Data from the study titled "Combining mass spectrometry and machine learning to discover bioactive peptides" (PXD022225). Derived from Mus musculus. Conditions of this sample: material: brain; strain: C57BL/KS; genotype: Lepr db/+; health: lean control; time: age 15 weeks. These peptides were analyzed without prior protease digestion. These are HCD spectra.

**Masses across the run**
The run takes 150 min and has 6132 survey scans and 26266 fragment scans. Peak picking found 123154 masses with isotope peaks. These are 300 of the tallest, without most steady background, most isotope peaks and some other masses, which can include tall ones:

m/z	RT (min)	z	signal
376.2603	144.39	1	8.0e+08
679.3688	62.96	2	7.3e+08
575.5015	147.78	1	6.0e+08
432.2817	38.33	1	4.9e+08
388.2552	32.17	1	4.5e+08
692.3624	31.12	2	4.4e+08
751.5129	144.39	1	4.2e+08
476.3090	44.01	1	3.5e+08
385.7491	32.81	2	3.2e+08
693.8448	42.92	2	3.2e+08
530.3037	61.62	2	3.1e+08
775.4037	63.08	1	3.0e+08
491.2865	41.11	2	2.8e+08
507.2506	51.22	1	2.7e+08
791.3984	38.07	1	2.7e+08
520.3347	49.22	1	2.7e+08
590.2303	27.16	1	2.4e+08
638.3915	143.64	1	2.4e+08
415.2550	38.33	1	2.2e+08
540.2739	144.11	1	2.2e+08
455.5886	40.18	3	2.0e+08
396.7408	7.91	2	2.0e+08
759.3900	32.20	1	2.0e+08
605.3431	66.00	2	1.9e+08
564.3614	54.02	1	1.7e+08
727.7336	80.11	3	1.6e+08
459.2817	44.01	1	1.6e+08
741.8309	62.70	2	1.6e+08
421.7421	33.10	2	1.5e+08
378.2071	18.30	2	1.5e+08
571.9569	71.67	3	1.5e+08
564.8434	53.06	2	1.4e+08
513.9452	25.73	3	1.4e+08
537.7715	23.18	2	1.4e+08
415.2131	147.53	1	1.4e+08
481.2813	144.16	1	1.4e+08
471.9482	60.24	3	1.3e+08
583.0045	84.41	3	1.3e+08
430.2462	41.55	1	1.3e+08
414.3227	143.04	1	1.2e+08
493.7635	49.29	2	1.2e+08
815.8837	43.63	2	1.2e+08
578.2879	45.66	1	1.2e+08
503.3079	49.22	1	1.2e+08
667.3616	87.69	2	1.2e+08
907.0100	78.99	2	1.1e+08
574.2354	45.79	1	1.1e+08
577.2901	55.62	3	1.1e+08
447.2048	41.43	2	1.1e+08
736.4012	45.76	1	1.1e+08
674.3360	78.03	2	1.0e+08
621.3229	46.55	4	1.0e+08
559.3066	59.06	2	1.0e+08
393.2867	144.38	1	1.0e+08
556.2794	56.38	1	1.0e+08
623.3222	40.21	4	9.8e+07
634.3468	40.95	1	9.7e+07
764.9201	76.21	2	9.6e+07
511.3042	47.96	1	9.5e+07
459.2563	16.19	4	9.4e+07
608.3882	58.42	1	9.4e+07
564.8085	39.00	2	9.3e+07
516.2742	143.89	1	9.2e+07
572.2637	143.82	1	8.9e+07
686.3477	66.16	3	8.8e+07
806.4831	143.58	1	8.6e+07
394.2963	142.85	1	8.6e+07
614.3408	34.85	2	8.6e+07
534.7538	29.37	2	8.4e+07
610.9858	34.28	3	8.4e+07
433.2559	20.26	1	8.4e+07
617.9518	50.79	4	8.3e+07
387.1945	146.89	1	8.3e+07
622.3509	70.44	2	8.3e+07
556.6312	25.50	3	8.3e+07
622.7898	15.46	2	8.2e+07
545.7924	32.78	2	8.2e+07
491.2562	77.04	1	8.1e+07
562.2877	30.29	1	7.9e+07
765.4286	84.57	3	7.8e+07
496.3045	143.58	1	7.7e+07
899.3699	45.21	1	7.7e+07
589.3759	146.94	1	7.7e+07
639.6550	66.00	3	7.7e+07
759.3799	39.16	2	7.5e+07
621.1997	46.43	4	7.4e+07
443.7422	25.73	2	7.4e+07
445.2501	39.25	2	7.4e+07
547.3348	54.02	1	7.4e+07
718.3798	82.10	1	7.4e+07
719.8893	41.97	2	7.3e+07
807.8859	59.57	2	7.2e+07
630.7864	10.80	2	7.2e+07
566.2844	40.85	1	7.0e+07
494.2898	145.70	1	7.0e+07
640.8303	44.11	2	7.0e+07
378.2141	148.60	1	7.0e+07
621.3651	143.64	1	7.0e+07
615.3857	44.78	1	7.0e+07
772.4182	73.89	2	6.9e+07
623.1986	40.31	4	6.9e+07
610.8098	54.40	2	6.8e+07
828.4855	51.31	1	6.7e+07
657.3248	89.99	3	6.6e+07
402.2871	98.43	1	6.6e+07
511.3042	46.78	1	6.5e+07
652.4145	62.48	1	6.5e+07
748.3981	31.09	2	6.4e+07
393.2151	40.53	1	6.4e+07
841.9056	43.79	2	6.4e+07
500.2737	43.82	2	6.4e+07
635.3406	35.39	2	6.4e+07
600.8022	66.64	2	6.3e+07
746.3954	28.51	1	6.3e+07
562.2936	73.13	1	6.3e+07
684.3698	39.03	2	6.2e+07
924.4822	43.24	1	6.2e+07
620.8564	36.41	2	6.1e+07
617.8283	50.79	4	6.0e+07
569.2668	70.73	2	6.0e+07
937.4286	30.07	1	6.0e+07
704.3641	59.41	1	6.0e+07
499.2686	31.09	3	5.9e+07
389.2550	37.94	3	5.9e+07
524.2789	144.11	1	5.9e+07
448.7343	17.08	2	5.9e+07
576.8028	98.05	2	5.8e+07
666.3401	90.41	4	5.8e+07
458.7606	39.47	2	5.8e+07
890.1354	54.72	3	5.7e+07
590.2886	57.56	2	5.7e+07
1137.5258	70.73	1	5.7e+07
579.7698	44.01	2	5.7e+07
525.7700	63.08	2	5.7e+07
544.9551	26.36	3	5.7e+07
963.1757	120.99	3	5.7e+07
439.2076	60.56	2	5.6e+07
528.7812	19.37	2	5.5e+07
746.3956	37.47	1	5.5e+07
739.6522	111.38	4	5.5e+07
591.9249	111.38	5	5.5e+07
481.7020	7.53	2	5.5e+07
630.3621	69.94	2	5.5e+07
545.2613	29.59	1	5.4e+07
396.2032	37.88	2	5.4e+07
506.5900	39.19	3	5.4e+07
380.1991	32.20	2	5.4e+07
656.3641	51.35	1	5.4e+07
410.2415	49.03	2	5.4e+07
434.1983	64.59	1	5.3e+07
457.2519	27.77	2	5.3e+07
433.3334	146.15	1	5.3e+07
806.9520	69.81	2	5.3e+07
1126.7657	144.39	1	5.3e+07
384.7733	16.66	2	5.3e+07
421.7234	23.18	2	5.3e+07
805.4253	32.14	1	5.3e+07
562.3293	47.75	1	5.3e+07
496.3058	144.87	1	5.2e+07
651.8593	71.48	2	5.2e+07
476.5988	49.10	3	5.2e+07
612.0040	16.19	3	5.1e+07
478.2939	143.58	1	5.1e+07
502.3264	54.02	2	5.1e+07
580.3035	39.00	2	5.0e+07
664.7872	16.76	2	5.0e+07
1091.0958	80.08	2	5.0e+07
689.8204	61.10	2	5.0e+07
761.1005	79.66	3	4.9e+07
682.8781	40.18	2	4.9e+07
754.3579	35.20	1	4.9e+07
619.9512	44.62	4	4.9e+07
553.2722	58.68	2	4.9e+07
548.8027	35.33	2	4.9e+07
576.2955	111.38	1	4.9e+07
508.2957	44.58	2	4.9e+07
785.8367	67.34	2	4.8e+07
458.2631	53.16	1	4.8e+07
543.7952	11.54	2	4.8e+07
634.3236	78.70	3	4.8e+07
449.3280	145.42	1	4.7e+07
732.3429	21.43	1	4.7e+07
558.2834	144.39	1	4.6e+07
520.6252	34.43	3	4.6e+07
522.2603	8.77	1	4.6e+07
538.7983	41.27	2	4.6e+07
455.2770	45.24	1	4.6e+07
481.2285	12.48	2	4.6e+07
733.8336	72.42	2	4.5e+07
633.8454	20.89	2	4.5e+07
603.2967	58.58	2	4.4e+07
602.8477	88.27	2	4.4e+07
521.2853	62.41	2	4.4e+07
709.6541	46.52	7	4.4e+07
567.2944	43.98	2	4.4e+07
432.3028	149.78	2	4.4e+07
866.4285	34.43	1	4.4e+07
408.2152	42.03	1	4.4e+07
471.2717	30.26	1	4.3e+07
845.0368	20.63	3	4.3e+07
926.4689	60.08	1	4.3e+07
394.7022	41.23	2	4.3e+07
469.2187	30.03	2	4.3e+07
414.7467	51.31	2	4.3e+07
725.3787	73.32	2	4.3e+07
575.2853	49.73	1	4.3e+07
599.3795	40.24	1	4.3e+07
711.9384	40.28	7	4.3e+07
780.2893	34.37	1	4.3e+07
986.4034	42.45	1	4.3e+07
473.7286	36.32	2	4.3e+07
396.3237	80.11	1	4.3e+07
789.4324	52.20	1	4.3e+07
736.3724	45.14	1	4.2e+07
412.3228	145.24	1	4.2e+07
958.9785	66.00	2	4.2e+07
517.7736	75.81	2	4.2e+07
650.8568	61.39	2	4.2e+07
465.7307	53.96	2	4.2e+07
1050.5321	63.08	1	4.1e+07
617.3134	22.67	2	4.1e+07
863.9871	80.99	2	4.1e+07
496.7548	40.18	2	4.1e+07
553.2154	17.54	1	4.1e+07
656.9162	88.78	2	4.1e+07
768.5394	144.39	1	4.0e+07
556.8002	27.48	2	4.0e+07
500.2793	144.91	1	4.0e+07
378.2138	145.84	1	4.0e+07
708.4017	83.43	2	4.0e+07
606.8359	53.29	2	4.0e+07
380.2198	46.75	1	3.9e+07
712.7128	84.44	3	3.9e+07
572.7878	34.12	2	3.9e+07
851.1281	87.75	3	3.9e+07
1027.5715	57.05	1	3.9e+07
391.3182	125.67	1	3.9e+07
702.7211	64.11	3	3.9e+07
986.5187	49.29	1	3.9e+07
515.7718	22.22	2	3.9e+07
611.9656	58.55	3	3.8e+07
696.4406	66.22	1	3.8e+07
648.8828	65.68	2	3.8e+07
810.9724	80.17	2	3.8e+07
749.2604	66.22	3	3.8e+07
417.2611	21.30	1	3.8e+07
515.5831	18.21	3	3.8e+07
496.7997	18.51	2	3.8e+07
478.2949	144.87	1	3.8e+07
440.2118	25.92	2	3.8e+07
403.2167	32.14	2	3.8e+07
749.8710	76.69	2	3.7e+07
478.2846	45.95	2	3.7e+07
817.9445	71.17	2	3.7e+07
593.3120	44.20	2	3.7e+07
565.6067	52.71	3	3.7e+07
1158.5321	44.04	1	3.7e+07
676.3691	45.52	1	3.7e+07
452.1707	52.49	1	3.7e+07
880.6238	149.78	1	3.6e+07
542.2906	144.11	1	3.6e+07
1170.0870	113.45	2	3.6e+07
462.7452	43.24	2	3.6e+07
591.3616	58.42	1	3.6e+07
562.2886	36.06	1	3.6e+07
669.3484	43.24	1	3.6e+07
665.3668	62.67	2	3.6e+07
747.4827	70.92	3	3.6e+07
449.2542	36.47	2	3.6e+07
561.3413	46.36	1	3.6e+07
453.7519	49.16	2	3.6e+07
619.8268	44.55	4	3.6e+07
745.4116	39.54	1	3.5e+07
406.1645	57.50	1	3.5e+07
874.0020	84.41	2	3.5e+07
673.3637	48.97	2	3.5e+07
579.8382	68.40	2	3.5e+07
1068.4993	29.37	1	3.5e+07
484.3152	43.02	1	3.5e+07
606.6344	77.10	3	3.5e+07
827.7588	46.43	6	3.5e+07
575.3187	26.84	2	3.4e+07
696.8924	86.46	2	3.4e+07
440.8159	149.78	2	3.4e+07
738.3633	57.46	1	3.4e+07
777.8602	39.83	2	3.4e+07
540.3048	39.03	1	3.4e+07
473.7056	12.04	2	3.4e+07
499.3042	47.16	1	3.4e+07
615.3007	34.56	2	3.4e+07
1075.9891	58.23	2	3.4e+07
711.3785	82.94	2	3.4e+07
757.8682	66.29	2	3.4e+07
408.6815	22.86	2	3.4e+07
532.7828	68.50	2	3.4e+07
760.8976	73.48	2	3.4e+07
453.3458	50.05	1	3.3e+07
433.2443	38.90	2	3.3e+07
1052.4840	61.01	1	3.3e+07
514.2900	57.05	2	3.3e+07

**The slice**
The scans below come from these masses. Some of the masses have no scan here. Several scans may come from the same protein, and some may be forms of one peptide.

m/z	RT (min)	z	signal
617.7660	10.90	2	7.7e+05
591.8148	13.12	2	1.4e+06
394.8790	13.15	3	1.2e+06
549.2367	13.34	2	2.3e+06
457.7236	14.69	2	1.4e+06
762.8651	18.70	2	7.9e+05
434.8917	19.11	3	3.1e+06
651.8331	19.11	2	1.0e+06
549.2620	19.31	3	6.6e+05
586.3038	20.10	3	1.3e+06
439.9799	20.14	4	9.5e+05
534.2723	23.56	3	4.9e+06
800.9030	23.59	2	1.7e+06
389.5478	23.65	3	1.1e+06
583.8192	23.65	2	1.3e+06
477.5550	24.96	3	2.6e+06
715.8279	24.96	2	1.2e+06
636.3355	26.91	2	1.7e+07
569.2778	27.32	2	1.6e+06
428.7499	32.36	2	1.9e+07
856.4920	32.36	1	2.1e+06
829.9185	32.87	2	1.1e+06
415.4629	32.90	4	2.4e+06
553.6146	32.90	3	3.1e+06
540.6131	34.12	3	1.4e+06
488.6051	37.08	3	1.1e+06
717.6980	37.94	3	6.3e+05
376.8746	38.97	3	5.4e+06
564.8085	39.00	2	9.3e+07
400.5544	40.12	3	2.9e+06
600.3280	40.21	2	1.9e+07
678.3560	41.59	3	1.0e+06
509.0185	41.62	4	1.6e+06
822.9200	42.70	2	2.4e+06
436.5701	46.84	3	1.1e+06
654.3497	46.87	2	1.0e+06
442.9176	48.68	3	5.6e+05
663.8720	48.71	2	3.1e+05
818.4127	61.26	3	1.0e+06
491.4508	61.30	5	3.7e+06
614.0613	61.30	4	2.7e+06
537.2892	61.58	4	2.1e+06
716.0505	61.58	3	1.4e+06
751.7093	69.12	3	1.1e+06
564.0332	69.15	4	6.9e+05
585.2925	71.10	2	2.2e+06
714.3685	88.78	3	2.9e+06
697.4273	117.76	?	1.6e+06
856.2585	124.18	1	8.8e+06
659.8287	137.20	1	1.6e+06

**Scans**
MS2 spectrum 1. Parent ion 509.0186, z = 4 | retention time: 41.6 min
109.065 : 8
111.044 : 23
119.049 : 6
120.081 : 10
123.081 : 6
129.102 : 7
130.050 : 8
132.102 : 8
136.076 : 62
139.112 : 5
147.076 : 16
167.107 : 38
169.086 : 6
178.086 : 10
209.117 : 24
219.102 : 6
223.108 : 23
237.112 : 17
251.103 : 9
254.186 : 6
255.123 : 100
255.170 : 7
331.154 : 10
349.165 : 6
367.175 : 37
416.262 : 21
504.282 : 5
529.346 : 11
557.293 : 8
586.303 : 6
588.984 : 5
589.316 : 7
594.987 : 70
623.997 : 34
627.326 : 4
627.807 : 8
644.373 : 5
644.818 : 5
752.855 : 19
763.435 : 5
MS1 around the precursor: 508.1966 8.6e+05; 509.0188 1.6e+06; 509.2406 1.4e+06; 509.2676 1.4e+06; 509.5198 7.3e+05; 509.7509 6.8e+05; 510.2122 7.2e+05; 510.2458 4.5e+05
Rank 1: YSPRTPDRVSETDIQRL (90%)
Ion assignments:
y15(3+) 594.987
immonium Y 136.076
y16(3+) 623.997
a2 223.108
y3 416.262
b13(2+) 752.855
y4 529.346
b2 251.103
y1 132.102
b11(2+) 644.818
y5 644.373

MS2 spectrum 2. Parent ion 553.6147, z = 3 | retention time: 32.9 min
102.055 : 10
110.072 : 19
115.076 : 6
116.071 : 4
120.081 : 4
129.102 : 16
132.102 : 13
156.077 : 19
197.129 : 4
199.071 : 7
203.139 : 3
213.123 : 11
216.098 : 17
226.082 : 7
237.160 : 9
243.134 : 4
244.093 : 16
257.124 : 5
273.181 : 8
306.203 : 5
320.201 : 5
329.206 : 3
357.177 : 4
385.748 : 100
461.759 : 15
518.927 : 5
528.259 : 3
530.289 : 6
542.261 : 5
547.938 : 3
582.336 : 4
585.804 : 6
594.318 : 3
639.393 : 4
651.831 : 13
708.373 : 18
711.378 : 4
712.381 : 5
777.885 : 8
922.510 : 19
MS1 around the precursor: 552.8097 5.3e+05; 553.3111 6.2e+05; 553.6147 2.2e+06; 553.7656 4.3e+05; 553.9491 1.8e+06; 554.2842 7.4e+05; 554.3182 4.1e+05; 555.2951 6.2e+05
Rank 1: NELDQHPADRILTH (99%)
Ion assignments:
y1 156.077
immonium H 110.072
y8 922.510
y12(2+) 708.373
a2 216.098
b2 244.093
y8(2+) 461.759
y11(2+) 651.831
immonium E 102.055
b2-18 226.082
y9(2+) 530.289
y10-17(2+) 585.804
y2 257.124
y5(2+) 320.201
EL internal 243.134
b3 357.177
y5 639.393
y10(2+) 594.318
precursor-17(3+) 547.938

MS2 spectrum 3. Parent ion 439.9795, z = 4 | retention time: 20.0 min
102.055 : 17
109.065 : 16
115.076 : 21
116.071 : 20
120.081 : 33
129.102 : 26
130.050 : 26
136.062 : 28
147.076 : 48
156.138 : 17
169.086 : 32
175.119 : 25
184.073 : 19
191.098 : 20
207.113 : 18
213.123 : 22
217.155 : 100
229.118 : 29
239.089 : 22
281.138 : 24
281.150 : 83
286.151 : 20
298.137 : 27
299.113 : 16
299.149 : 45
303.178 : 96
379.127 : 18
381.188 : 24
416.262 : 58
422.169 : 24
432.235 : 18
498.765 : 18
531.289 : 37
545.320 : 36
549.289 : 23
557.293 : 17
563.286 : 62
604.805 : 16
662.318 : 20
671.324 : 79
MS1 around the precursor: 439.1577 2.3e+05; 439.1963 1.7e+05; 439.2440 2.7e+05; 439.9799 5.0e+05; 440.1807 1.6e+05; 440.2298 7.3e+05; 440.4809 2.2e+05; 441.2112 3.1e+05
Rank 1: SPRTPDRVSETDIQR (99%)
Ion assignments:
y2 303.178
b12(2+) 671.324
b10(2+) 563.286
y3 416.262
y4 531.289
y1 175.119
b12-18(2+) 662.318
y2-17 286.151
b9(2+) 498.765
y14(3+) 557.293
immonium E 102.055
b11-18(2+) 604.805

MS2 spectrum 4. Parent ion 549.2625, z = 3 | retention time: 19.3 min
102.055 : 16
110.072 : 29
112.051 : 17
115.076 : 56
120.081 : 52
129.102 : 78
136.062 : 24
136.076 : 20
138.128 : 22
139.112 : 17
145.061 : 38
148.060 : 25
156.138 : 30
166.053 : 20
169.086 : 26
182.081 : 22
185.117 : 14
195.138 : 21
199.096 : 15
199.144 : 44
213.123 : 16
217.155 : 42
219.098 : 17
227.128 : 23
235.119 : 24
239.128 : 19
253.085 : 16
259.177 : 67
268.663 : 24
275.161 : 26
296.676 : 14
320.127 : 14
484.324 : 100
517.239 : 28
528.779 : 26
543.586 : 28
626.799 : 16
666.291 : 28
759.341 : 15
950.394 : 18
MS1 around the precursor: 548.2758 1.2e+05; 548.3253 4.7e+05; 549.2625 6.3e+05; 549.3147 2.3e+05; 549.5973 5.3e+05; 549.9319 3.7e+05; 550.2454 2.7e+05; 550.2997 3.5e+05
Rank 1: KSVPHFSEEEKEAE (90%)
Ion assignments:
immonium F 120.081
immonium H 110.072
y11(2+) 666.291
precursor-17(3+) 543.586
b5(2+) 275.161
y1 148.060
y8 950.394
y2 219.098
immonium E 102.055
y13(2+) 759.341

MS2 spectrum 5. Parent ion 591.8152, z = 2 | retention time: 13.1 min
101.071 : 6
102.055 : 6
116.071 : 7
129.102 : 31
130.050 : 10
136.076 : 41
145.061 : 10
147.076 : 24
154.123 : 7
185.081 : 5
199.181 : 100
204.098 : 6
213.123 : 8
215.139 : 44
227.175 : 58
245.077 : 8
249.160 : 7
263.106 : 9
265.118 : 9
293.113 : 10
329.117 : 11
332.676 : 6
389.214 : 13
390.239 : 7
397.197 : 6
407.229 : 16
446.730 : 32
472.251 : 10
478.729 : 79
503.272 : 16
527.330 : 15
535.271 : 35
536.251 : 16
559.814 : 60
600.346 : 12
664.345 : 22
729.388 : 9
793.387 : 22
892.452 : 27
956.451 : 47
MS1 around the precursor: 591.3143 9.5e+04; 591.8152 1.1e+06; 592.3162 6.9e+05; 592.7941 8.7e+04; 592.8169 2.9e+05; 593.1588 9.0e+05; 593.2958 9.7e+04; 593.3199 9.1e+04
Rank 1: LLYEKM[Oxidation]KGGQ (99%)
Ion assignments:
a2 199.181
y8(2+) 478.729
precursor-64(2+) 559.814
b2 227.175
y8 956.451
immonium Y 136.076
y9(2+) 535.271
y8-64(2+) 446.730
y8-64 892.452
y1 147.076
y7 793.387
y6 664.345
y9-64(2+) 503.272
y5 536.251
y4 389.214
y6-64 600.346
YE internal 293.113
y5-64 472.251
y1-17 130.050
y7-64 729.388
YE-28 internal 265.118
b3 390.239
y6(2+) 332.676
y7(2+) 397.197
immonium E 102.055
immonium Q 101.071
y2 204.098

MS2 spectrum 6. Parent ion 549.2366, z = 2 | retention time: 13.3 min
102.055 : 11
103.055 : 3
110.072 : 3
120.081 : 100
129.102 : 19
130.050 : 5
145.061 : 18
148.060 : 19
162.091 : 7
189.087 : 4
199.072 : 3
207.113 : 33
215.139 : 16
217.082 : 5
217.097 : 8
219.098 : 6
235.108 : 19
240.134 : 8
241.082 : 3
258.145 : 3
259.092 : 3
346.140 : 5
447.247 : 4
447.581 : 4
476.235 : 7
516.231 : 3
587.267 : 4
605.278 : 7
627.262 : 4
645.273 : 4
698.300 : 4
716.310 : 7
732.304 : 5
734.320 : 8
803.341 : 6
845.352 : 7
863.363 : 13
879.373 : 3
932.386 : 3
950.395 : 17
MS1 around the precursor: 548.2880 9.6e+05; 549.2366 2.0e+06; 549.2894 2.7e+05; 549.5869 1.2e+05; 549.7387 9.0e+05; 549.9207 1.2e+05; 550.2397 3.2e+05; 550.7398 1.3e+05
Rank 1: FSEEEKEAE (99%)
Ion assignments:
immonium F 120.081
a2 207.113
y1 148.060
b2 235.108
y7 863.363
immonium E 102.055
y6 734.320
EK-18 internal 240.134
b2-18 217.097
y5 605.278
y6-18 716.310
y4 476.235
y7-18 845.352
y2 219.098
y1-18 130.050
b3-18 346.140
SE internal 217.082
SE-28 internal 189.087
y5-18 587.267
EE internal 259.092
SE-18 internal 199.072
EK internal 258.145
EE-18 internal 241.082
b7 879.373
EEEK internal 516.231

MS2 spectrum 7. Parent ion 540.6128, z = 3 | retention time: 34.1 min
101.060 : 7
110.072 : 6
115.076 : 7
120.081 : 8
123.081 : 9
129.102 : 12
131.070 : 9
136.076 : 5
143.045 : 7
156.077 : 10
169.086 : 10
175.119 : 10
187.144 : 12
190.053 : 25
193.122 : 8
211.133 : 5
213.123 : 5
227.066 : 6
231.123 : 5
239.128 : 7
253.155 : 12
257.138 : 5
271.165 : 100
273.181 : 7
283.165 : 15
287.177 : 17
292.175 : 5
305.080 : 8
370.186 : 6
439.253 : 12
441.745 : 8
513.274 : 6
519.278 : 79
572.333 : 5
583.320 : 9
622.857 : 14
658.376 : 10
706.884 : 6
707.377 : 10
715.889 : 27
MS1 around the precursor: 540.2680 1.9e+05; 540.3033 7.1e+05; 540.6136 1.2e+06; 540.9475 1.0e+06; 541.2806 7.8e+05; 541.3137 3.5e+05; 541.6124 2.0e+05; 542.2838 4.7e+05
Rank 1: [Acetyl]-M[Oxidation]DATLTAREIRER (99%)
Ion assignments:
precursor-64(3+) 519.278
y12(2+) 715.889
b1 190.053
y4(2+) 287.177
y10(2+) 622.857
y11(3+) 439.253
y1 175.119
y11(2+) 658.376
y12-17(2+) 707.377
b2 305.080
y12-18(2+) 706.884
y9(2+) 572.333

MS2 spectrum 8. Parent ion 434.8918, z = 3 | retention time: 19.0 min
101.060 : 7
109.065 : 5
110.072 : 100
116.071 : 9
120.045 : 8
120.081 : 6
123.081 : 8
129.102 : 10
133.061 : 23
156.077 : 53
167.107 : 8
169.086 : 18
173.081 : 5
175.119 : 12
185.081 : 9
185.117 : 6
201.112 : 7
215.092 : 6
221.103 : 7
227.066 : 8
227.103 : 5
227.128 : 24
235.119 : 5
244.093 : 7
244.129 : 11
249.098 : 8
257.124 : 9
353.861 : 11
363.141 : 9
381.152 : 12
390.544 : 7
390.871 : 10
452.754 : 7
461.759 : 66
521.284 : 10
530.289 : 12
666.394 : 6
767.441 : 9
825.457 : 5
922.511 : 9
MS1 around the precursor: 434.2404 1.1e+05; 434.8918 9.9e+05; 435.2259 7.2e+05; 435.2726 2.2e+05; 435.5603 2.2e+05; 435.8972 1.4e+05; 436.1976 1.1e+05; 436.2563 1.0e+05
Compared with scan 2, this peptide measures about 356.17 Da lighter. Recurring here: scan 2's y1, y2, y8, y8(2+) and y9(2+).
Rank 1: DQHPADRILTH (99%)
Ion assignments:
immonium H 110.072
y8(2+) 461.759
y1 156.077
y9(2+) 530.289
b3 381.152
y9(3+) 353.861
y9-18(2+) 521.284
b3-18 363.141
y8 922.511
y2 257.124
b2-17 227.066
b2 244.093
y8-18(2+) 452.754
PADRIL internal 666.394
HP internal 235.119
y7 825.457

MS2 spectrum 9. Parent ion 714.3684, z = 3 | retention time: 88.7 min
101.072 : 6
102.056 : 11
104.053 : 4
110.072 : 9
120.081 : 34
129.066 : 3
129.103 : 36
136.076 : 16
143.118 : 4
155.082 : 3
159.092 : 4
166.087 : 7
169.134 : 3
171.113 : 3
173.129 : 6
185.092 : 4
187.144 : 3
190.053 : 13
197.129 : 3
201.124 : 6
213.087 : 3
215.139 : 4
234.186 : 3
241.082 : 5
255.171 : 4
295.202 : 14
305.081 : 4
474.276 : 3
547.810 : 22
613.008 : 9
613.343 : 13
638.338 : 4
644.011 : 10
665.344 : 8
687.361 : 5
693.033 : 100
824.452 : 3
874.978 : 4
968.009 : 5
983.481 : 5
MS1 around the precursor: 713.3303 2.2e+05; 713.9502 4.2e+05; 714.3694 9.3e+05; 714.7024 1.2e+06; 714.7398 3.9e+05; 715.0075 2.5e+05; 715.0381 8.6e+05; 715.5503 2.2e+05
Against scan 7, the neutral mass is about 521.27 Da heavier. The peaks in common include that scan's b1 and b2. Moved by the same mass, divided by the ion's charge: that scan's y4(2+) to 547.810 (y8(2+) here), y11(3+) to 613.008 (y15(3+) here).
Rank 1: [Acetyl]-M[Oxidation]DATLTAREIRERFINF (90%)
Ion assignments:
precursor-64(3+) 693.033
immonium F 120.081
y8(2+) 547.810
b1 190.053
y15(3+) 13C 613.343
immonium E 102.056
y15(3+) 613.008
y1 166.087
y16-17(2+) 968.009
b2-64 241.082
b9-64 983.481
immonium M 104.053
b2 305.081
y14-17(2+) 874.978
y13-17(2+) 824.452

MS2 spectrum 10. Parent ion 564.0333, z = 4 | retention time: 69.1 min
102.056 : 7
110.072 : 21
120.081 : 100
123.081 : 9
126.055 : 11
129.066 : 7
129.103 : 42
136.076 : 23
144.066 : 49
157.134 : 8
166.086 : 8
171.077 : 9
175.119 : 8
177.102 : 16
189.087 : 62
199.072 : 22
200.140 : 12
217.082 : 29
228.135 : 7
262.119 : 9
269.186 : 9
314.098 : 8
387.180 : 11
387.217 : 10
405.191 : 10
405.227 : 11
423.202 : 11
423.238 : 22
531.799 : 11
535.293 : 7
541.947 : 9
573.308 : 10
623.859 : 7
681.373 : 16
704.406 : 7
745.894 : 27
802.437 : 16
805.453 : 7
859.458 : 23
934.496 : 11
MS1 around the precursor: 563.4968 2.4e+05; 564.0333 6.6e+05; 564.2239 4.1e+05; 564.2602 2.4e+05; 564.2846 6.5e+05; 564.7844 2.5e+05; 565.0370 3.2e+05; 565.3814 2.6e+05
Rank 1: DTDGFNLEDALKETSSVKQR (99%)
Ion assignments:
immonium F 120.081
a2 189.087
b2 217.082
y13(2+) 745.894
y15(2+) 859.458
b2-18 199.072
y12(2+) 681.373
y14(2+) 802.437
NL-28 internal 200.140
y8 934.496
y9(2+) 531.799
y15(3+) 573.308
FN internal 262.119
b3-18 314.098
y1 175.119
immonium E 102.056
y7 805.453
NL internal 228.135
y14(3+) 535.293
y6 704.406
y11(2+) 623.859

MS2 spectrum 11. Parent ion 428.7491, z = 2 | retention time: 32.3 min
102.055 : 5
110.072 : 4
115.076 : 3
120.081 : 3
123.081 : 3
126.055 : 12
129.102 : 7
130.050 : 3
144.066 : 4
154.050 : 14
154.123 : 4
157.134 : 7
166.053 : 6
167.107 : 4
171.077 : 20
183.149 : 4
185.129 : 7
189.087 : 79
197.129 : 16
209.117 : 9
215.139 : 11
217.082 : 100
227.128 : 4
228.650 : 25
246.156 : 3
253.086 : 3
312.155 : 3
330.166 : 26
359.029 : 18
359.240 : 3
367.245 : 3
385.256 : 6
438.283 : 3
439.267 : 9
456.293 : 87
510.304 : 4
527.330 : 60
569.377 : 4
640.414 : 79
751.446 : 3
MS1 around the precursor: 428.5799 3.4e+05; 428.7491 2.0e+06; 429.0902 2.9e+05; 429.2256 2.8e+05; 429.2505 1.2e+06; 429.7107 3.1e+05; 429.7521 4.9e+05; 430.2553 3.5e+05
Rank 1: SELAPLRA (95%)
Ion assignments:
b2 217.082
y4 456.293
y6 640.414
a2 189.087
y5 527.330
b3 330.166
y4(2+) 228.650
y4-17 439.267
LA internal 185.129
LA-28 internal 157.134
immonium E 102.055
y5-17 510.304
b3-18 312.155
y2 246.156
y7-18 751.446
PLR internal 367.245
y4-18 438.283
y3 359.240

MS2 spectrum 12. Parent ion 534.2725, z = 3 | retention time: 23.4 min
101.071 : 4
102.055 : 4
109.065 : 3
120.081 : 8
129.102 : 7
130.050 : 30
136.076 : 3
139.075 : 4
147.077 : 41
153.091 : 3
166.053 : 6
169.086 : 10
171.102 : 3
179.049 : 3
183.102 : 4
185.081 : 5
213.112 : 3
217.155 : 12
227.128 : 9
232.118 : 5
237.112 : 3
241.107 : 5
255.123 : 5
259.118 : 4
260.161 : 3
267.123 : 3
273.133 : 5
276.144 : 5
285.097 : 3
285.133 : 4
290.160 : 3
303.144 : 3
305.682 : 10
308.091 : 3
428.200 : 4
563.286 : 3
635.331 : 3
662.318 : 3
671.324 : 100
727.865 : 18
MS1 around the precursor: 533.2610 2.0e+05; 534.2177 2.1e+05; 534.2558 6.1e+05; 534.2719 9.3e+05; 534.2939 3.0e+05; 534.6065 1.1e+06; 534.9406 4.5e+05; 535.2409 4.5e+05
Compared with scan 3, this peptide measures about 156.09 Da lighter. Shared peaks include that scan's b10(2+) and b12(2+). Shifted by that mass: scan 3's y3 to 260.161 (y2 here).
Rank 1: SPRTPDRVSETDIQ (90%)
Ion assignments:
b12(2+) 671.324
y1 147.077
y1-17 130.050
b13(2+) 727.865
immonium E 102.055
immonium Q 101.071
b10(2+) 563.286
b4-17(2+) 213.112
b12-18(2+) 662.318
b3(2+) 171.102
y2 260.161

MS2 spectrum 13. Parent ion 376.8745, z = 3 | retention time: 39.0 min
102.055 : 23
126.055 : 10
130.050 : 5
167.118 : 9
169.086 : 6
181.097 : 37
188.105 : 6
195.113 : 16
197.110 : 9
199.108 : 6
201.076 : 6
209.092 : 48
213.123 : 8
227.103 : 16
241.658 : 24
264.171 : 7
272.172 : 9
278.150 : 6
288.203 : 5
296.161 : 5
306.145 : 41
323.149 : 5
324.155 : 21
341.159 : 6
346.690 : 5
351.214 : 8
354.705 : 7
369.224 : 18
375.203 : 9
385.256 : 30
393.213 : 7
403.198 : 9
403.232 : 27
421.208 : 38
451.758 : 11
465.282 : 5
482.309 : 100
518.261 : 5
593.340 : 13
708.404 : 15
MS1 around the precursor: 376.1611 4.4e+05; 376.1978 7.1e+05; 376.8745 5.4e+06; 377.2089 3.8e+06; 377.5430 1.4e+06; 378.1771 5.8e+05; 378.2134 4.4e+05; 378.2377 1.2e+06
Rank 1: EPPPPEPPRI (99%)
Ion assignments:
y4 482.309
b2-18 209.092
b3-18 306.145
b4 421.208
y3 385.256
y7(2+) 403.232
y4(2+) 241.658
a1 102.055
b3 324.155
b2 227.103
PP internal 195.113
y6 708.404
y5-18 593.340
y8(2+) 451.758
PP-28 internal 167.118
b4-18 403.198
PPR internal 351.214
y6(2+) 354.705
a4 393.213
a2 199.108
y4-17 465.282
b5 518.261
a3 296.161
y2 288.203

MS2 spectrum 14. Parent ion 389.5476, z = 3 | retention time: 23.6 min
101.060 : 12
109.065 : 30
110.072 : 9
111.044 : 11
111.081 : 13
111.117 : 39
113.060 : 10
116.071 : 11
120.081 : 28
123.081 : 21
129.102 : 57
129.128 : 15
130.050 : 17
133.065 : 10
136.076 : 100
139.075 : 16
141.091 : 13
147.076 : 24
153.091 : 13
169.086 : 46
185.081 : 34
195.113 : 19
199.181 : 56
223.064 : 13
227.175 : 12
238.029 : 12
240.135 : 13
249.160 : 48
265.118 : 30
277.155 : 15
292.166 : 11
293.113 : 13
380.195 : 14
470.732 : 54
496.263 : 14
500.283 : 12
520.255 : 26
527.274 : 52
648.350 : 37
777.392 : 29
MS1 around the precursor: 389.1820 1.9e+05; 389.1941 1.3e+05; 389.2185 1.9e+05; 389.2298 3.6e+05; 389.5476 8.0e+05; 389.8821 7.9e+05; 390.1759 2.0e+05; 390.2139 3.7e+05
Relative to scan 5, the neutral mass is about 15.99 Da lighter. The peaks in common include scan 5's b2 and y1. Moved by the same mass, divided by the ion's charge: scan 5's y5 to 520.255, y6 to 648.350, y7 to 777.392, y8(2+) to 470.732, y9(2+) to 527.274.
Rank 1: LLYEKMKGGQ (99%)
Ion assignments:
immonium Y 136.076
a2 199.181
y8(2+) 470.732
y9(2+) 527.274
LY-28 internal 249.160
y6 648.350
YE-28 internal 265.118
y7 777.392
y5 520.255
y1 147.076
y4(2+) 195.113
y1-17 130.050
LY internal 277.155
y7-18(2+) 380.195
YE internal 293.113
b2 227.175

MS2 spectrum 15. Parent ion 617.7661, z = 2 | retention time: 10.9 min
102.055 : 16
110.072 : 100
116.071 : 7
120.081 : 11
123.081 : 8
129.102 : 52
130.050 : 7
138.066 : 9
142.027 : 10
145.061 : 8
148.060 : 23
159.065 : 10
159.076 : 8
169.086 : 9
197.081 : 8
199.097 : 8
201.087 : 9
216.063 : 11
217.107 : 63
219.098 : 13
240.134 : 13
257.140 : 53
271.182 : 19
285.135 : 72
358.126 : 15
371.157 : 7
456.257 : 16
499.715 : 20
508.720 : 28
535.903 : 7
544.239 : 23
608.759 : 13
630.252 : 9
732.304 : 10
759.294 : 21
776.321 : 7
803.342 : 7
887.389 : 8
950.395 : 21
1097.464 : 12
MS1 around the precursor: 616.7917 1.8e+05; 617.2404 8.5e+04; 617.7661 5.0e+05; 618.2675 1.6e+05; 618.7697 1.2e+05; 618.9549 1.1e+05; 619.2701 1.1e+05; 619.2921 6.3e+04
Compared with scan 4, this peptide measures about 411.25 Da lighter. The peaks in common include that scan's y1, y2 and y8.
Rank 1: HFSEEEKEAE (99%)
Ion assignments:
immonium H 110.072
b2 285.135
a2 257.140
b8(2+) 508.720
y1 148.060
b9(2+) 544.239
y8 950.395
b6 759.294
b8-18(2+) 499.715
immonium E 102.055
precursor-18(2+) 608.759
y2 219.098
y9 1097.464
immonium F 120.081
y2-18 201.087
b5 630.252
b7 887.389
y1-18 130.050

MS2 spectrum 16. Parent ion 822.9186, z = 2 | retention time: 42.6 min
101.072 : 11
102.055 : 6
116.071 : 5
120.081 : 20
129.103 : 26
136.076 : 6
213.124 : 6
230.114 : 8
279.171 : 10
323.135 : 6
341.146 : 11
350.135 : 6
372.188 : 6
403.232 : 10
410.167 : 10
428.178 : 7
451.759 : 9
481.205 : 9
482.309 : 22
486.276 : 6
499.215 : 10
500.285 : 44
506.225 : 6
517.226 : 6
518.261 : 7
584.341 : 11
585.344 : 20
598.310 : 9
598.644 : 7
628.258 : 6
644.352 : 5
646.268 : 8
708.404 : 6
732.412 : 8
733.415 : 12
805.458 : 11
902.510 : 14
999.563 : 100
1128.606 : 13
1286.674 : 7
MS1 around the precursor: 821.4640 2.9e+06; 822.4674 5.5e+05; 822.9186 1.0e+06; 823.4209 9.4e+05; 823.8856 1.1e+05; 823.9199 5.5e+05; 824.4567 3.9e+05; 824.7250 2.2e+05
Compared with scan 13, the neutral mass is about 516.22 Da heavier. Recurring here: that scan's y4, y6, y7(2+) and y8(2+).
Rank 1: ETQSAEPPPPEPPRI (99%)
Ion assignments:
y9 999.563
y9(2+) 500.285
y4 482.309
y8 902.510
y10 1128.606
b3-18 341.146
y7 805.458
immonium Q 101.072
b5-18 499.215
y7(2+) 403.232
y8(2+) 451.759
TQ internal 230.114
b6 646.268
y12 1286.674
PPPPE internal 518.261
b4-18 428.178
a1 102.055
b6-18 628.258
y6 708.404
b5 517.226

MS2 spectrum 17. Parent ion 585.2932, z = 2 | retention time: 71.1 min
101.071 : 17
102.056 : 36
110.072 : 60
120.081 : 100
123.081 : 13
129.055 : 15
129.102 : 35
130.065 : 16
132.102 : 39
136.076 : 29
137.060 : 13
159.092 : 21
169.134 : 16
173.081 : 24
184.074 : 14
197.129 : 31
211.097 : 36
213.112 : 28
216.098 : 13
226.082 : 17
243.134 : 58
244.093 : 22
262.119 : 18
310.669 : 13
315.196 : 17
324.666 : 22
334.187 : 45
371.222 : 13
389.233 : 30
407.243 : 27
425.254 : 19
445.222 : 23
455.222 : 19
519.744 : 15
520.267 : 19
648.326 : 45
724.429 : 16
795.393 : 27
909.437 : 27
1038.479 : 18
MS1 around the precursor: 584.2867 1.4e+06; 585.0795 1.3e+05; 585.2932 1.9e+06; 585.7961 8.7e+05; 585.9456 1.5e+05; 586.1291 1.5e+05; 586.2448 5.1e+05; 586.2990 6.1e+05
Rank 1: PVHWQFNEL (99%)
Ion assignments:
immonium F 120.081
immonium H 110.072
y2-18 243.134
b3 334.187
b5 648.326
y1 132.102
immonium E 102.056
b2 197.129
b7 909.437
b6 795.393
b5(2+) 324.666
NE internal 244.093
immonium W 159.092
b4 520.267
b7(2+) 455.222
FN internal 262.119
b8 1038.479
immonium Q 101.071
NE-18 internal 226.082
a2 169.134
b8(2+) 519.744
NE-28 internal 216.098

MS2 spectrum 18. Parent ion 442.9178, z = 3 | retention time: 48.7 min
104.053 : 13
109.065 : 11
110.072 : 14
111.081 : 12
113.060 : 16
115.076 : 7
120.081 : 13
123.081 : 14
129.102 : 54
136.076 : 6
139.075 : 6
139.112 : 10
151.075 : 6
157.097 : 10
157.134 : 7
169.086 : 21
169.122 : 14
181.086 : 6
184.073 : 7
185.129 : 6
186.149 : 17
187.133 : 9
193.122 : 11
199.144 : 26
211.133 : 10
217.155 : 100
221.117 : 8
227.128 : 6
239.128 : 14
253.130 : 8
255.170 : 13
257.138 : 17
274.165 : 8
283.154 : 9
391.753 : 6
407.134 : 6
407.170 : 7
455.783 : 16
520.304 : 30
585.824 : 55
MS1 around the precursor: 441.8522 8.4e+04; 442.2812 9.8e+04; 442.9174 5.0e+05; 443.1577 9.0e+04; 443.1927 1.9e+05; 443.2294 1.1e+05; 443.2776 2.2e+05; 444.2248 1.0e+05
Rank 1: GVMEQLGIARPR (90%)
Ion assignments:
y10(2+) 585.824
a2 129.102
y9(2+) 520.304
y8(2+) 455.783
immonium M 104.053
b2 157.097
y7(2+) 391.753

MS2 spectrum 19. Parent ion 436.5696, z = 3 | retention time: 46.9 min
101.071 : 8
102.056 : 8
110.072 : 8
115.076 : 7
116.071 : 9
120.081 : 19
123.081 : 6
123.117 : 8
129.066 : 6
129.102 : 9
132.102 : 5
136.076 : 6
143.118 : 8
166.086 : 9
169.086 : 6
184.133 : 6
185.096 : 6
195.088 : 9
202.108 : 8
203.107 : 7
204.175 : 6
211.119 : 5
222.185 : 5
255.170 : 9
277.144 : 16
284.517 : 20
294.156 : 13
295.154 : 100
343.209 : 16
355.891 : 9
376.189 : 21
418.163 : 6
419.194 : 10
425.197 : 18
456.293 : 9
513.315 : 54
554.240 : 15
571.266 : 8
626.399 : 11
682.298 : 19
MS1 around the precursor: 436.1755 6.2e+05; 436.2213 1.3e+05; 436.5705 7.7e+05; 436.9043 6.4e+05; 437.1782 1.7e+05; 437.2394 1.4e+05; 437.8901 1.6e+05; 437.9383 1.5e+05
Rank 1: HGVMEQLGIARP (99%)
Ion assignments:
y5 513.315
b6 682.298
b4 425.197
y3 343.209
b5 554.240
b3 294.156
y6 626.399
b2 195.088
y4 456.293
y1 116.071
immonium E 102.056
immonium H 110.072
immonium Q 101.071

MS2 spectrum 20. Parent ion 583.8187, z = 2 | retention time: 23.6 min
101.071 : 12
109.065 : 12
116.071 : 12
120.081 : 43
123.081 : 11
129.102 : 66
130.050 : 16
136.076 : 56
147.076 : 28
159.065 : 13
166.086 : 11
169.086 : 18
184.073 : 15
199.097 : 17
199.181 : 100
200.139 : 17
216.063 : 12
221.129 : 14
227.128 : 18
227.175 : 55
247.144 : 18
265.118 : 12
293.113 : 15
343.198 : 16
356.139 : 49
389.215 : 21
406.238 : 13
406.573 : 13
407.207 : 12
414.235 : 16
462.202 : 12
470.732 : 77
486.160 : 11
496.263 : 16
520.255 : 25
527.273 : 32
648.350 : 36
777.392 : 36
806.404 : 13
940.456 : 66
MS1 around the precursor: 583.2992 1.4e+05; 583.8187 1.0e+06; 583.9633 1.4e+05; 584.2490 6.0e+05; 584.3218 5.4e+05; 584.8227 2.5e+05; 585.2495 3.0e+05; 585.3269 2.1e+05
The same neutral mass as scan 14, in a different charge state and at about the same time. The peaks in common include that scan's b2, y1, y5, y6, y7, y8(2+) and y9(2+).
Rank 1: LLYEKMKGGQ (99%)
Ion assignments:
a2 199.181
y8(2+) 470.732
y8 940.456
immonium Y 136.076
b2 227.175
y7 777.392
y6 648.350
y9(2+) 527.273
y1 147.076
y5 520.255
y4 389.215
y1-17 130.050
YE internal 293.113
immonium Q 101.071
YE-28 internal 265.118

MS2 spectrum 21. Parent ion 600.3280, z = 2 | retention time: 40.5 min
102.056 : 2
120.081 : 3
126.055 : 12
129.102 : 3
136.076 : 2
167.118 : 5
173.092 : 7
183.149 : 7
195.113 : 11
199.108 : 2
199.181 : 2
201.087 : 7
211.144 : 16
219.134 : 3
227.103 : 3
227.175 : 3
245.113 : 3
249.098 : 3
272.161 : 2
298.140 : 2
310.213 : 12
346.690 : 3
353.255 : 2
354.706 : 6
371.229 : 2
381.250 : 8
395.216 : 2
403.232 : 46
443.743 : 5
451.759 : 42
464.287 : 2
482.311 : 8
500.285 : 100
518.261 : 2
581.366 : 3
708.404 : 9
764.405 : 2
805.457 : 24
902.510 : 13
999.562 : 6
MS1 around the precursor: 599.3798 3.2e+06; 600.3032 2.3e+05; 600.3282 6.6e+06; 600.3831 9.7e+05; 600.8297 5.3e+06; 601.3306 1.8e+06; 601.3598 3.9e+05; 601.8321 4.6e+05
Against scan 13, this peptide measures about 71.04 Da heavier. Recurring here: scan 13's y4, y6, y6(2+), y7(2+) and y8(2+). Shifted by that mass: scan 13's b2 to 298.140 (b3 here).
Rank 1: AEPPPPEPPRI (99%)
Ion assignments:
y9(2+) 500.285
y7(2+) 403.232
y8(2+) 451.759
y7 805.457
y8 902.510
PP internal 195.113
y6 708.404
y4 482.311
b2 201.087
a2 173.092
y9 999.562
y6(2+) 354.706
PP-28 internal 167.118
EP internal 227.103
PPPPE internal 518.261
immonium E 102.056
EP-28 internal 199.108
b3 298.140

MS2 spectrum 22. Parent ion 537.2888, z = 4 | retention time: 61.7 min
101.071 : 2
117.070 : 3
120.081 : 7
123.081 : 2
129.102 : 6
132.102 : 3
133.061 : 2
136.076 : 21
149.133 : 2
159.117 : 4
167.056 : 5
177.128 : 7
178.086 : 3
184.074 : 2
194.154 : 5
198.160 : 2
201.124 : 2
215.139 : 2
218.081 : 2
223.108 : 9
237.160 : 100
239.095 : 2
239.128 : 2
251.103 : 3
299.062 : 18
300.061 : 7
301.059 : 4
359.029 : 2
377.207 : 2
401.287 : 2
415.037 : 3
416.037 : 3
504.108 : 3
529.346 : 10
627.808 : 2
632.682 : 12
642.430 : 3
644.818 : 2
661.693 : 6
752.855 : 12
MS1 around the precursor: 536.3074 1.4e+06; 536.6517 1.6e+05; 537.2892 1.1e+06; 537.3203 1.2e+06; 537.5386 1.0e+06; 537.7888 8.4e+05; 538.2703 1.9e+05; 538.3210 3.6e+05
Against scan 1, this peptide measures about 113.08 Da heavier. Recurring here: that scan's b2, b11(2+), b13(2+) and y1. Shifted by that mass, divided by the ion's charge: that scan's y3 to 529.346 (y4 here), y4 to 642.430 (y5 here), y15(3+) to 632.682 (y16(3+) here), y16(3+) to 661.693 (y17(3+) here).
Rank 1: YSPRTPDRVSETDIQRLL (90%)
Ion assignments:
immonium Y 136.076
y16(3+) 632.682
b13(2+) 752.855
y4 529.346
a2 223.108
y17(3+) 661.693
y1 132.102
b2 251.103
y5 642.430
y3 401.287
b11(2+) 644.818
immonium Q 101.071

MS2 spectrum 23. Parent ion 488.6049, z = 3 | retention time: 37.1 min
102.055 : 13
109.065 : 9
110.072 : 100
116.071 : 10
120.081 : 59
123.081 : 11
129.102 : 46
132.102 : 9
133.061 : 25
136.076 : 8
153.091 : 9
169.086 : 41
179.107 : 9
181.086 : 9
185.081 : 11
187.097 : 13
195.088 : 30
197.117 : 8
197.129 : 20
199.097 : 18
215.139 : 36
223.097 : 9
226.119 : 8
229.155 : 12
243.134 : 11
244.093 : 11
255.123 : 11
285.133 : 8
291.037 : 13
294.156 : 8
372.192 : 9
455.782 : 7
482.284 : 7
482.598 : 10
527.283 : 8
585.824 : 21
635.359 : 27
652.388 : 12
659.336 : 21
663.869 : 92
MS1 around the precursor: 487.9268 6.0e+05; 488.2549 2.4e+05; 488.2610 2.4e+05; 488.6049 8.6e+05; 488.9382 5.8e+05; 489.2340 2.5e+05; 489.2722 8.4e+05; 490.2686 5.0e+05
Relative to scan 18, this peptide measures about 137.06 Da heavier. The peaks in common include that scan's y8(2+) and y10(2+). Shifted by that mass: scan 18's b2 to 294.156 (b3 here).
Rank 1: HGVMEQLGIARPR (90%)
Ion assignments:
immonium H 110.072
y12(2+) 663.869
b2 195.088
y11(2+) 635.359
y10(2+) 585.824
immonium E 102.055
y6-17 652.388
precursor-18(3+) 482.598
b3 294.156
y8(2+) 455.782
y4-17 482.284

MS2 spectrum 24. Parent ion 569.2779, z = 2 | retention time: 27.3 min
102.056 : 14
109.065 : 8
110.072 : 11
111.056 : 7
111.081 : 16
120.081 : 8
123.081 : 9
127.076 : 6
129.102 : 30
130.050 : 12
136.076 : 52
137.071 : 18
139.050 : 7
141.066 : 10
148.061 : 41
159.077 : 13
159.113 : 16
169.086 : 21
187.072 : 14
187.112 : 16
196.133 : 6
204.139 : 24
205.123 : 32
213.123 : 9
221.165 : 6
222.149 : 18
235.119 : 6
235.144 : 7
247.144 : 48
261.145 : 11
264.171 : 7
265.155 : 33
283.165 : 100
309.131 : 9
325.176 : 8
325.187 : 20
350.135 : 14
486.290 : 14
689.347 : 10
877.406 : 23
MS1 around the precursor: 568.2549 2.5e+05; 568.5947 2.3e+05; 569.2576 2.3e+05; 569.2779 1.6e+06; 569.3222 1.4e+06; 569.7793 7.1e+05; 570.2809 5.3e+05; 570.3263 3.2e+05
Rank 1: ADYVKGENLE (99%)
Ion assignments:
immonium Y 136.076
y1 148.061
b8 877.406
immonium E 102.056
b3 350.135
b2 187.072
a2 159.077
y1-18 130.050
y2 261.145
y6 689.347

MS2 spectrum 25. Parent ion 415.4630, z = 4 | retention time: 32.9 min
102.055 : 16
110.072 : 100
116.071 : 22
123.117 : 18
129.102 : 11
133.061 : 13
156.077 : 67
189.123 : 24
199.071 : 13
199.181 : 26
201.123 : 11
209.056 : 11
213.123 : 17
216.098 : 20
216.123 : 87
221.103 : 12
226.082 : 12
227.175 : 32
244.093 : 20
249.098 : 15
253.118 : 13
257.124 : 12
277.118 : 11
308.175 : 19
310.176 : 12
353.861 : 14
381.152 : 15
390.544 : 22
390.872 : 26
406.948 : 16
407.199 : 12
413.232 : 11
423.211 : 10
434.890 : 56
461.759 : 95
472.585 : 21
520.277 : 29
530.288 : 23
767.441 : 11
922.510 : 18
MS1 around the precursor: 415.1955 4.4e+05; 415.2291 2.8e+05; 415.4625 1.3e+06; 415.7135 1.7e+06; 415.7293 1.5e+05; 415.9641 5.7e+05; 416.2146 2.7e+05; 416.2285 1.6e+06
The same neutral mass as scan 2, in a different charge state and at about the same time. The peaks in common include scan 2's b2, y1, y2, y8, y8(2+) and y9(2+).
Rank 1: NELDQHPADRILTH (99%)
Ion assignments:
immonium H 110.072
y8(2+) 461.759
y1 156.077
y11(3+) 434.890
IL internal 227.175
IL-28 internal 199.181
y9(2+) 530.288
y12(3+) 472.585
b2 244.093
a2 216.098
y8(3+) 308.175
y8 922.510
immonium E 102.055
DQH internal 381.152
y9(3+) 353.861
b2-18 226.082
y2 257.124
y7(2+) 413.232

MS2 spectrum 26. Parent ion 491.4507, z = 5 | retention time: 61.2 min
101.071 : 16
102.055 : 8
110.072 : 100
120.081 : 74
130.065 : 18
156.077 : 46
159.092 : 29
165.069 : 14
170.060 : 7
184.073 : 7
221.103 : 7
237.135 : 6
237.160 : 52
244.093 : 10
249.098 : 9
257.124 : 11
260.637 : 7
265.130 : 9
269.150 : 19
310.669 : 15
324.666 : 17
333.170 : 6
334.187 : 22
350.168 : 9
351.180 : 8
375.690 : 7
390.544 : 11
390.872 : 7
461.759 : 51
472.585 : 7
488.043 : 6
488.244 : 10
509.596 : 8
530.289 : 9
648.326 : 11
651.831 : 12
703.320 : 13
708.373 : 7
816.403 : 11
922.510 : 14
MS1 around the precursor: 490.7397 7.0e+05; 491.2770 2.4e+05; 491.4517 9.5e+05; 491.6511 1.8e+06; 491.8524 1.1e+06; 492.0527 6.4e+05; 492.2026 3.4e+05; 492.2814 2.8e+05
Compared with scan 25, this peptide measures about 794.39 Da heavier. The peaks in common include that scan's y1, y2, y8, y8(2+), y9(2+) and y12(3+).
Rank 1: PVHWQFNELDQHPADRILTH (90%)
Ion assignments:
immonium H 110.072
immonium F 120.081
y8(2+) 461.759
y1 156.077
immonium W 159.092
b3 334.187
b5(2+) 324.666
immonium Q 101.071
y8 922.510
y11(2+) 651.831
b5 648.326
y2 257.124
precursor-17(5+) 13C 488.244
NE internal 244.093
y9(2+) 530.289
immonium E 102.055
y12(2+) 708.373
y12(3+) 472.585
b4(2+) 260.637
precursor-17(5+) 488.043
VH internal 237.135

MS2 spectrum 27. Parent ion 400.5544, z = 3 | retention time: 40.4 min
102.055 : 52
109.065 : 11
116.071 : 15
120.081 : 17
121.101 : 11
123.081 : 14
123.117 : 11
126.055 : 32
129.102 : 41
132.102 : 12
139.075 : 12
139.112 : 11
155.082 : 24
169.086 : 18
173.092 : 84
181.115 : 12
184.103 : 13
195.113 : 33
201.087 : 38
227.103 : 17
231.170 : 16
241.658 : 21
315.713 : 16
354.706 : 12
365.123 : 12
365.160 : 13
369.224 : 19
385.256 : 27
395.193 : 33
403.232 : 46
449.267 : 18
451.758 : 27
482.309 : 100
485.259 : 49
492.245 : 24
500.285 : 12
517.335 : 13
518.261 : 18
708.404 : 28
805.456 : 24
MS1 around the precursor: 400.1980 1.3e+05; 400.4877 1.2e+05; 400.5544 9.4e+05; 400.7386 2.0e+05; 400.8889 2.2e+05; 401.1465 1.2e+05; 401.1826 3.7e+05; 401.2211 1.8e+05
The same neutral mass as scan 21, in a different charge state and at about the same time. The peaks in common include scan 21's b2, y4, y6, y6(2+), y7, y7(2+), y8(2+) and y9(2+).
Rank 1: AEPPPPEPPRI (99%)
Ion assignments:
y4 482.309
a2 173.092
immonium E 102.055
y7(2+) 403.232
b2 201.087
PP internal 195.113
b4 395.193
y6 708.404
y3 385.256
y8(2+) 451.758
y7 805.456
b5 492.245
y4(2+) 241.658
PPPPE internal 518.261
EP internal 227.103
y6(2+) 354.706
y9(2+) 500.285
y1 132.102

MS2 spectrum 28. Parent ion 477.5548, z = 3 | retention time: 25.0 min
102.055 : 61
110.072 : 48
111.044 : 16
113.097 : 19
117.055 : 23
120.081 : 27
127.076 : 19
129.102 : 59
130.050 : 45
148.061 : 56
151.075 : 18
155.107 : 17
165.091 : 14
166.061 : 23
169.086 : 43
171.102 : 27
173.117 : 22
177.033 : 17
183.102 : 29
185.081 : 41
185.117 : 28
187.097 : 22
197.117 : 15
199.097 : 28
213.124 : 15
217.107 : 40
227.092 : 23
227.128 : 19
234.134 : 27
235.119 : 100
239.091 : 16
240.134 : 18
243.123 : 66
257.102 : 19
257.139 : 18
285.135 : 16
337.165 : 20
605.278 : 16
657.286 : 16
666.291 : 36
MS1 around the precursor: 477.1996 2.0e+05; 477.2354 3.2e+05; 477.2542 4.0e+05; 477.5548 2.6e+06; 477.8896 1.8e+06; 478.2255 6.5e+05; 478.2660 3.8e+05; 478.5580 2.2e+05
Rank 1: VPHFSEEEKEAE (90%)
Ion assignments:
immonium E 102.055
y1 148.061
immonium H 110.072
y1-18 130.050
y11(2+) 666.291
immonium F 120.081
y5 605.278
y11-18(2+) 657.286

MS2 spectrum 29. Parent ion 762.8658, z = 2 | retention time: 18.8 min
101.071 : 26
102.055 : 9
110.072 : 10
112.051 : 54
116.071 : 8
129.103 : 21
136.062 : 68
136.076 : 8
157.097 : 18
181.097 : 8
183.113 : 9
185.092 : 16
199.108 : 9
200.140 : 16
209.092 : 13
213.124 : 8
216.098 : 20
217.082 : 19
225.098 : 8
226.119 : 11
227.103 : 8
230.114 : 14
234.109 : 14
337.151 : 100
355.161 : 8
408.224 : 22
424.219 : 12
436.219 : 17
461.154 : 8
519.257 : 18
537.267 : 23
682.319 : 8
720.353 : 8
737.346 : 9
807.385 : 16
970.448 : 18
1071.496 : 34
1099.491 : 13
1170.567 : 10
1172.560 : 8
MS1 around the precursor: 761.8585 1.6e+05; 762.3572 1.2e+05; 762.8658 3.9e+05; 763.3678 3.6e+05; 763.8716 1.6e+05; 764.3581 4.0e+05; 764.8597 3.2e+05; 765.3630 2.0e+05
Rank 1: EPQVTYSKQETQS (99%)
Ion assignments:
b3-18 337.151
y9 1071.496
immonium Q 101.071
b5-18 537.267
y2-18 216.098
y2-17 217.082
y8 970.448
b4-18 436.219
y7 807.385
y2 234.109
TQ internal 230.114
b2-18 209.092
PQ internal 226.119
y10 1170.567
a1 102.055
a2 199.108
b10-18 1172.560
y6 720.353
immonium Y 136.076
b3 355.161
b2 227.103

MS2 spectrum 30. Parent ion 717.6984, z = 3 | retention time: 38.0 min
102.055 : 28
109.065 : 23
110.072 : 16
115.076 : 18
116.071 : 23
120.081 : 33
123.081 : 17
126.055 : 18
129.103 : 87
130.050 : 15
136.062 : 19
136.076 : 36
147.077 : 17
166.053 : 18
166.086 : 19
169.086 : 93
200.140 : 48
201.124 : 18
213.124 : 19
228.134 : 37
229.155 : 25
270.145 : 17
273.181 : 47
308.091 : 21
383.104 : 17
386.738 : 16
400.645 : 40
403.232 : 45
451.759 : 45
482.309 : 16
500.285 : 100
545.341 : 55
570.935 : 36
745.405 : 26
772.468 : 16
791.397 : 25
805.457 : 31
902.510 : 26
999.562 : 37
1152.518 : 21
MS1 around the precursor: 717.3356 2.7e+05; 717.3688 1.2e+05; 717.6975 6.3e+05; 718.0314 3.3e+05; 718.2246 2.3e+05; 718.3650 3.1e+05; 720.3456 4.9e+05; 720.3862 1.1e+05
Against scan 16, the neutral mass is about 506.25 Da heavier. Shared peaks include that scan's y4, y7, y7(2+), y8, y8(2+), y9 and y9(2+). Shifted by that mass: that scan's b6 to 1152.518 (b10 here).
Rank 1: YSKQETQSAEPPPPEPPRI (60%); or something unlisted (40%)
Ion assignments:
y9(2+) 500.285
y7(2+) 403.232
y8(2+) 451.759
y9 999.562
immonium Y 136.076
y7 805.457
immonium E 102.055
y8 902.510
b10 1152.518
y4 482.309

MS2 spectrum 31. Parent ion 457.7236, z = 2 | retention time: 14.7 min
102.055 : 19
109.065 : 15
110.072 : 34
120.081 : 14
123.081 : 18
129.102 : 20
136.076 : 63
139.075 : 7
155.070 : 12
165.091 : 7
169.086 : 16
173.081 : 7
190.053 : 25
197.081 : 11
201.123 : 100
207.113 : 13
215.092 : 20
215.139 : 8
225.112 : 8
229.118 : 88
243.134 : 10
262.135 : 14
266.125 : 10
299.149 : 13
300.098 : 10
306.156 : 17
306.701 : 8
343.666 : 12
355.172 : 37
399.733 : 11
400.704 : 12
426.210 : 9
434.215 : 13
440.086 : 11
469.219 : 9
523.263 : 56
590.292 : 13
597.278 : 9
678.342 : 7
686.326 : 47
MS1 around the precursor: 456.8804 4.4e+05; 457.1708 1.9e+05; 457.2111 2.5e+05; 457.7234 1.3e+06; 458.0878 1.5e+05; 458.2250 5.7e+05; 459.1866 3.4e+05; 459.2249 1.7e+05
Rank 1: VEYPAHQA (85%); or something unlisted (15%)
Ion assignments:
a2 201.123
b2 229.118
immonium Y 136.076
y5 523.263
y6 686.326
y3 355.172
immonium H 110.072
immonium E 102.055
PAH internal 306.156
y5(2+) 262.135
PAHQ internal 434.215
y6(2+) 343.666
HQ internal 266.125
YPAH internal 469.219
y4 426.210

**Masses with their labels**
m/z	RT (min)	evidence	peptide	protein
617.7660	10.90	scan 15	HFSEEEKEAE	Scg5
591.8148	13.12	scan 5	LLYEKM[Oxidation]KGGQ	Scg5
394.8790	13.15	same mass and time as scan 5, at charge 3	LLYEKM[Oxidation]KGGQ	Scg5
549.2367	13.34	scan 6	FSEEEKEAE	Scg5
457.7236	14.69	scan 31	VEYPAHQA	Scg5
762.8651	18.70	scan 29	EPQVTYSKQETQS	Cd99l2
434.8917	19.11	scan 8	DQHPADRILTH	Sparcl1
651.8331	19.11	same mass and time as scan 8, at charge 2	DQHPADRILTH	Sparcl1
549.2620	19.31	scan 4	KSVPHFSEEEKEAE	Scg5
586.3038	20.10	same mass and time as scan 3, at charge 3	SPRTPDRVSETDIQR	Scg5
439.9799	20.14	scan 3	SPRTPDRVSETDIQR	Scg5
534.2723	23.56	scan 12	SPRTPDRVSETDIQ	Scg5
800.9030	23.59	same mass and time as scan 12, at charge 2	SPRTPDRVSETDIQ	Scg5
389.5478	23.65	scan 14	LLYEKMKGGQ	Scg5
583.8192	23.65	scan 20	LLYEKMKGGQ	Scg5
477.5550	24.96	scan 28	VPHFSEEEKEAE	Scg5
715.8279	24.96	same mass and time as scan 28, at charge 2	VPHFSEEEKEAE	Scg5
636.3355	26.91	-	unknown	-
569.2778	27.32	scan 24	ADYVKGENLE	Cd99l2
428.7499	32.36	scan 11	SELAPLRA	Sparcl1
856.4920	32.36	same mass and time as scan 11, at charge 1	SELAPLRA	Sparcl1
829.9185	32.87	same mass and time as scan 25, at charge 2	NELDQHPADRILTH	Sparcl1
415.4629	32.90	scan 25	NELDQHPADRILTH	Sparcl1
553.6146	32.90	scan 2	NELDQHPADRILTH	Sparcl1
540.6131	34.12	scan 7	[Acetyl]-M[Oxidation]DATLTAREIRER	Aars1
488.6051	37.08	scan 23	HGVMEQLGIARPR	Scg5
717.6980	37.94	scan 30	YSKQETQSAEPPPPEPPRI (uncertain)	Cd99l2, if the peptide is right
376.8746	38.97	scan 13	EPPPPEPPRI	Cd99l2
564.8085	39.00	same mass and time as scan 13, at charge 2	EPPPPEPPRI	Cd99l2
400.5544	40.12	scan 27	AEPPPPEPPRI	Cd99l2
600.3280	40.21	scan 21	AEPPPPEPPRI	Cd99l2
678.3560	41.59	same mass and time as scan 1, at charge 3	YSPRTPDRVSETDIQRL	Scg5
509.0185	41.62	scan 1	YSPRTPDRVSETDIQRL	Scg5
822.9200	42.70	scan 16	ETQSAEPPPPEPPRI	Cd99l2
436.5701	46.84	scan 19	HGVMEQLGIARP	Scg5
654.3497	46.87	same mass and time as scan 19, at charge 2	HGVMEQLGIARP	Scg5
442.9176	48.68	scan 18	GVMEQLGIARPR	Scg5
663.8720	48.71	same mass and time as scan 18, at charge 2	GVMEQLGIARPR	Scg5
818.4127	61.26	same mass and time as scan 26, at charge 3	PVHWQFNELDQHPADRILTH	Sparcl1
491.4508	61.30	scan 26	PVHWQFNELDQHPADRILTH	Sparcl1
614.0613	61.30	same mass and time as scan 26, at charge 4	PVHWQFNELDQHPADRILTH	Sparcl1
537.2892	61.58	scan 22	YSPRTPDRVSETDIQRLL	Scg5
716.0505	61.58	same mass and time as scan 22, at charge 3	YSPRTPDRVSETDIQRLL	Scg5
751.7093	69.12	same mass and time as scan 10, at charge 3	DTDGFNLEDALKETSSVKQR	Cd99l2
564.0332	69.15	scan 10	DTDGFNLEDALKETSSVKQR	Cd99l2
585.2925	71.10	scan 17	PVHWQFNEL	Sparcl1
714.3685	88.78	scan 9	[Acetyl]-M[Oxidation]DATLTAREIRERFINF	Aars1
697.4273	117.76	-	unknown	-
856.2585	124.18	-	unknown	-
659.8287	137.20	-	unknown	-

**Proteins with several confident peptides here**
- Scans 1, 3, 4, 5, 6, 12, 14, 15, 18, 19, 20, 22, 23, 28 and 31: 13 peptides of Neuroendocrine protein 7B2 (Scg5, P12961). These scans cover residues 27-65, 167-176 and 199-212 of its 212 residues.
- Scans 2, 8, 11, 17, 25 and 26: 5 peptides of SPARC-like protein 1 (Sparcl1, P70663). These scans cover residues 577-604 of its 650 residues.
- Scans 7 and 9: 2 peptides of Alanine--tRNA ligase, cytoplasmic (Aars1, Q8BGQ7). These scans cover residues 1-17 of its 968 residues.
- Scans 10, 13, 16, 21, 24, 27 and 29: 6 peptides of CD99 antigen-like protein 2 (Cd99l2, Q8BIF0). These scans cover residues 26-45, 199-208 and 214-237 of its 237 residues. Scan 30 may belong here too.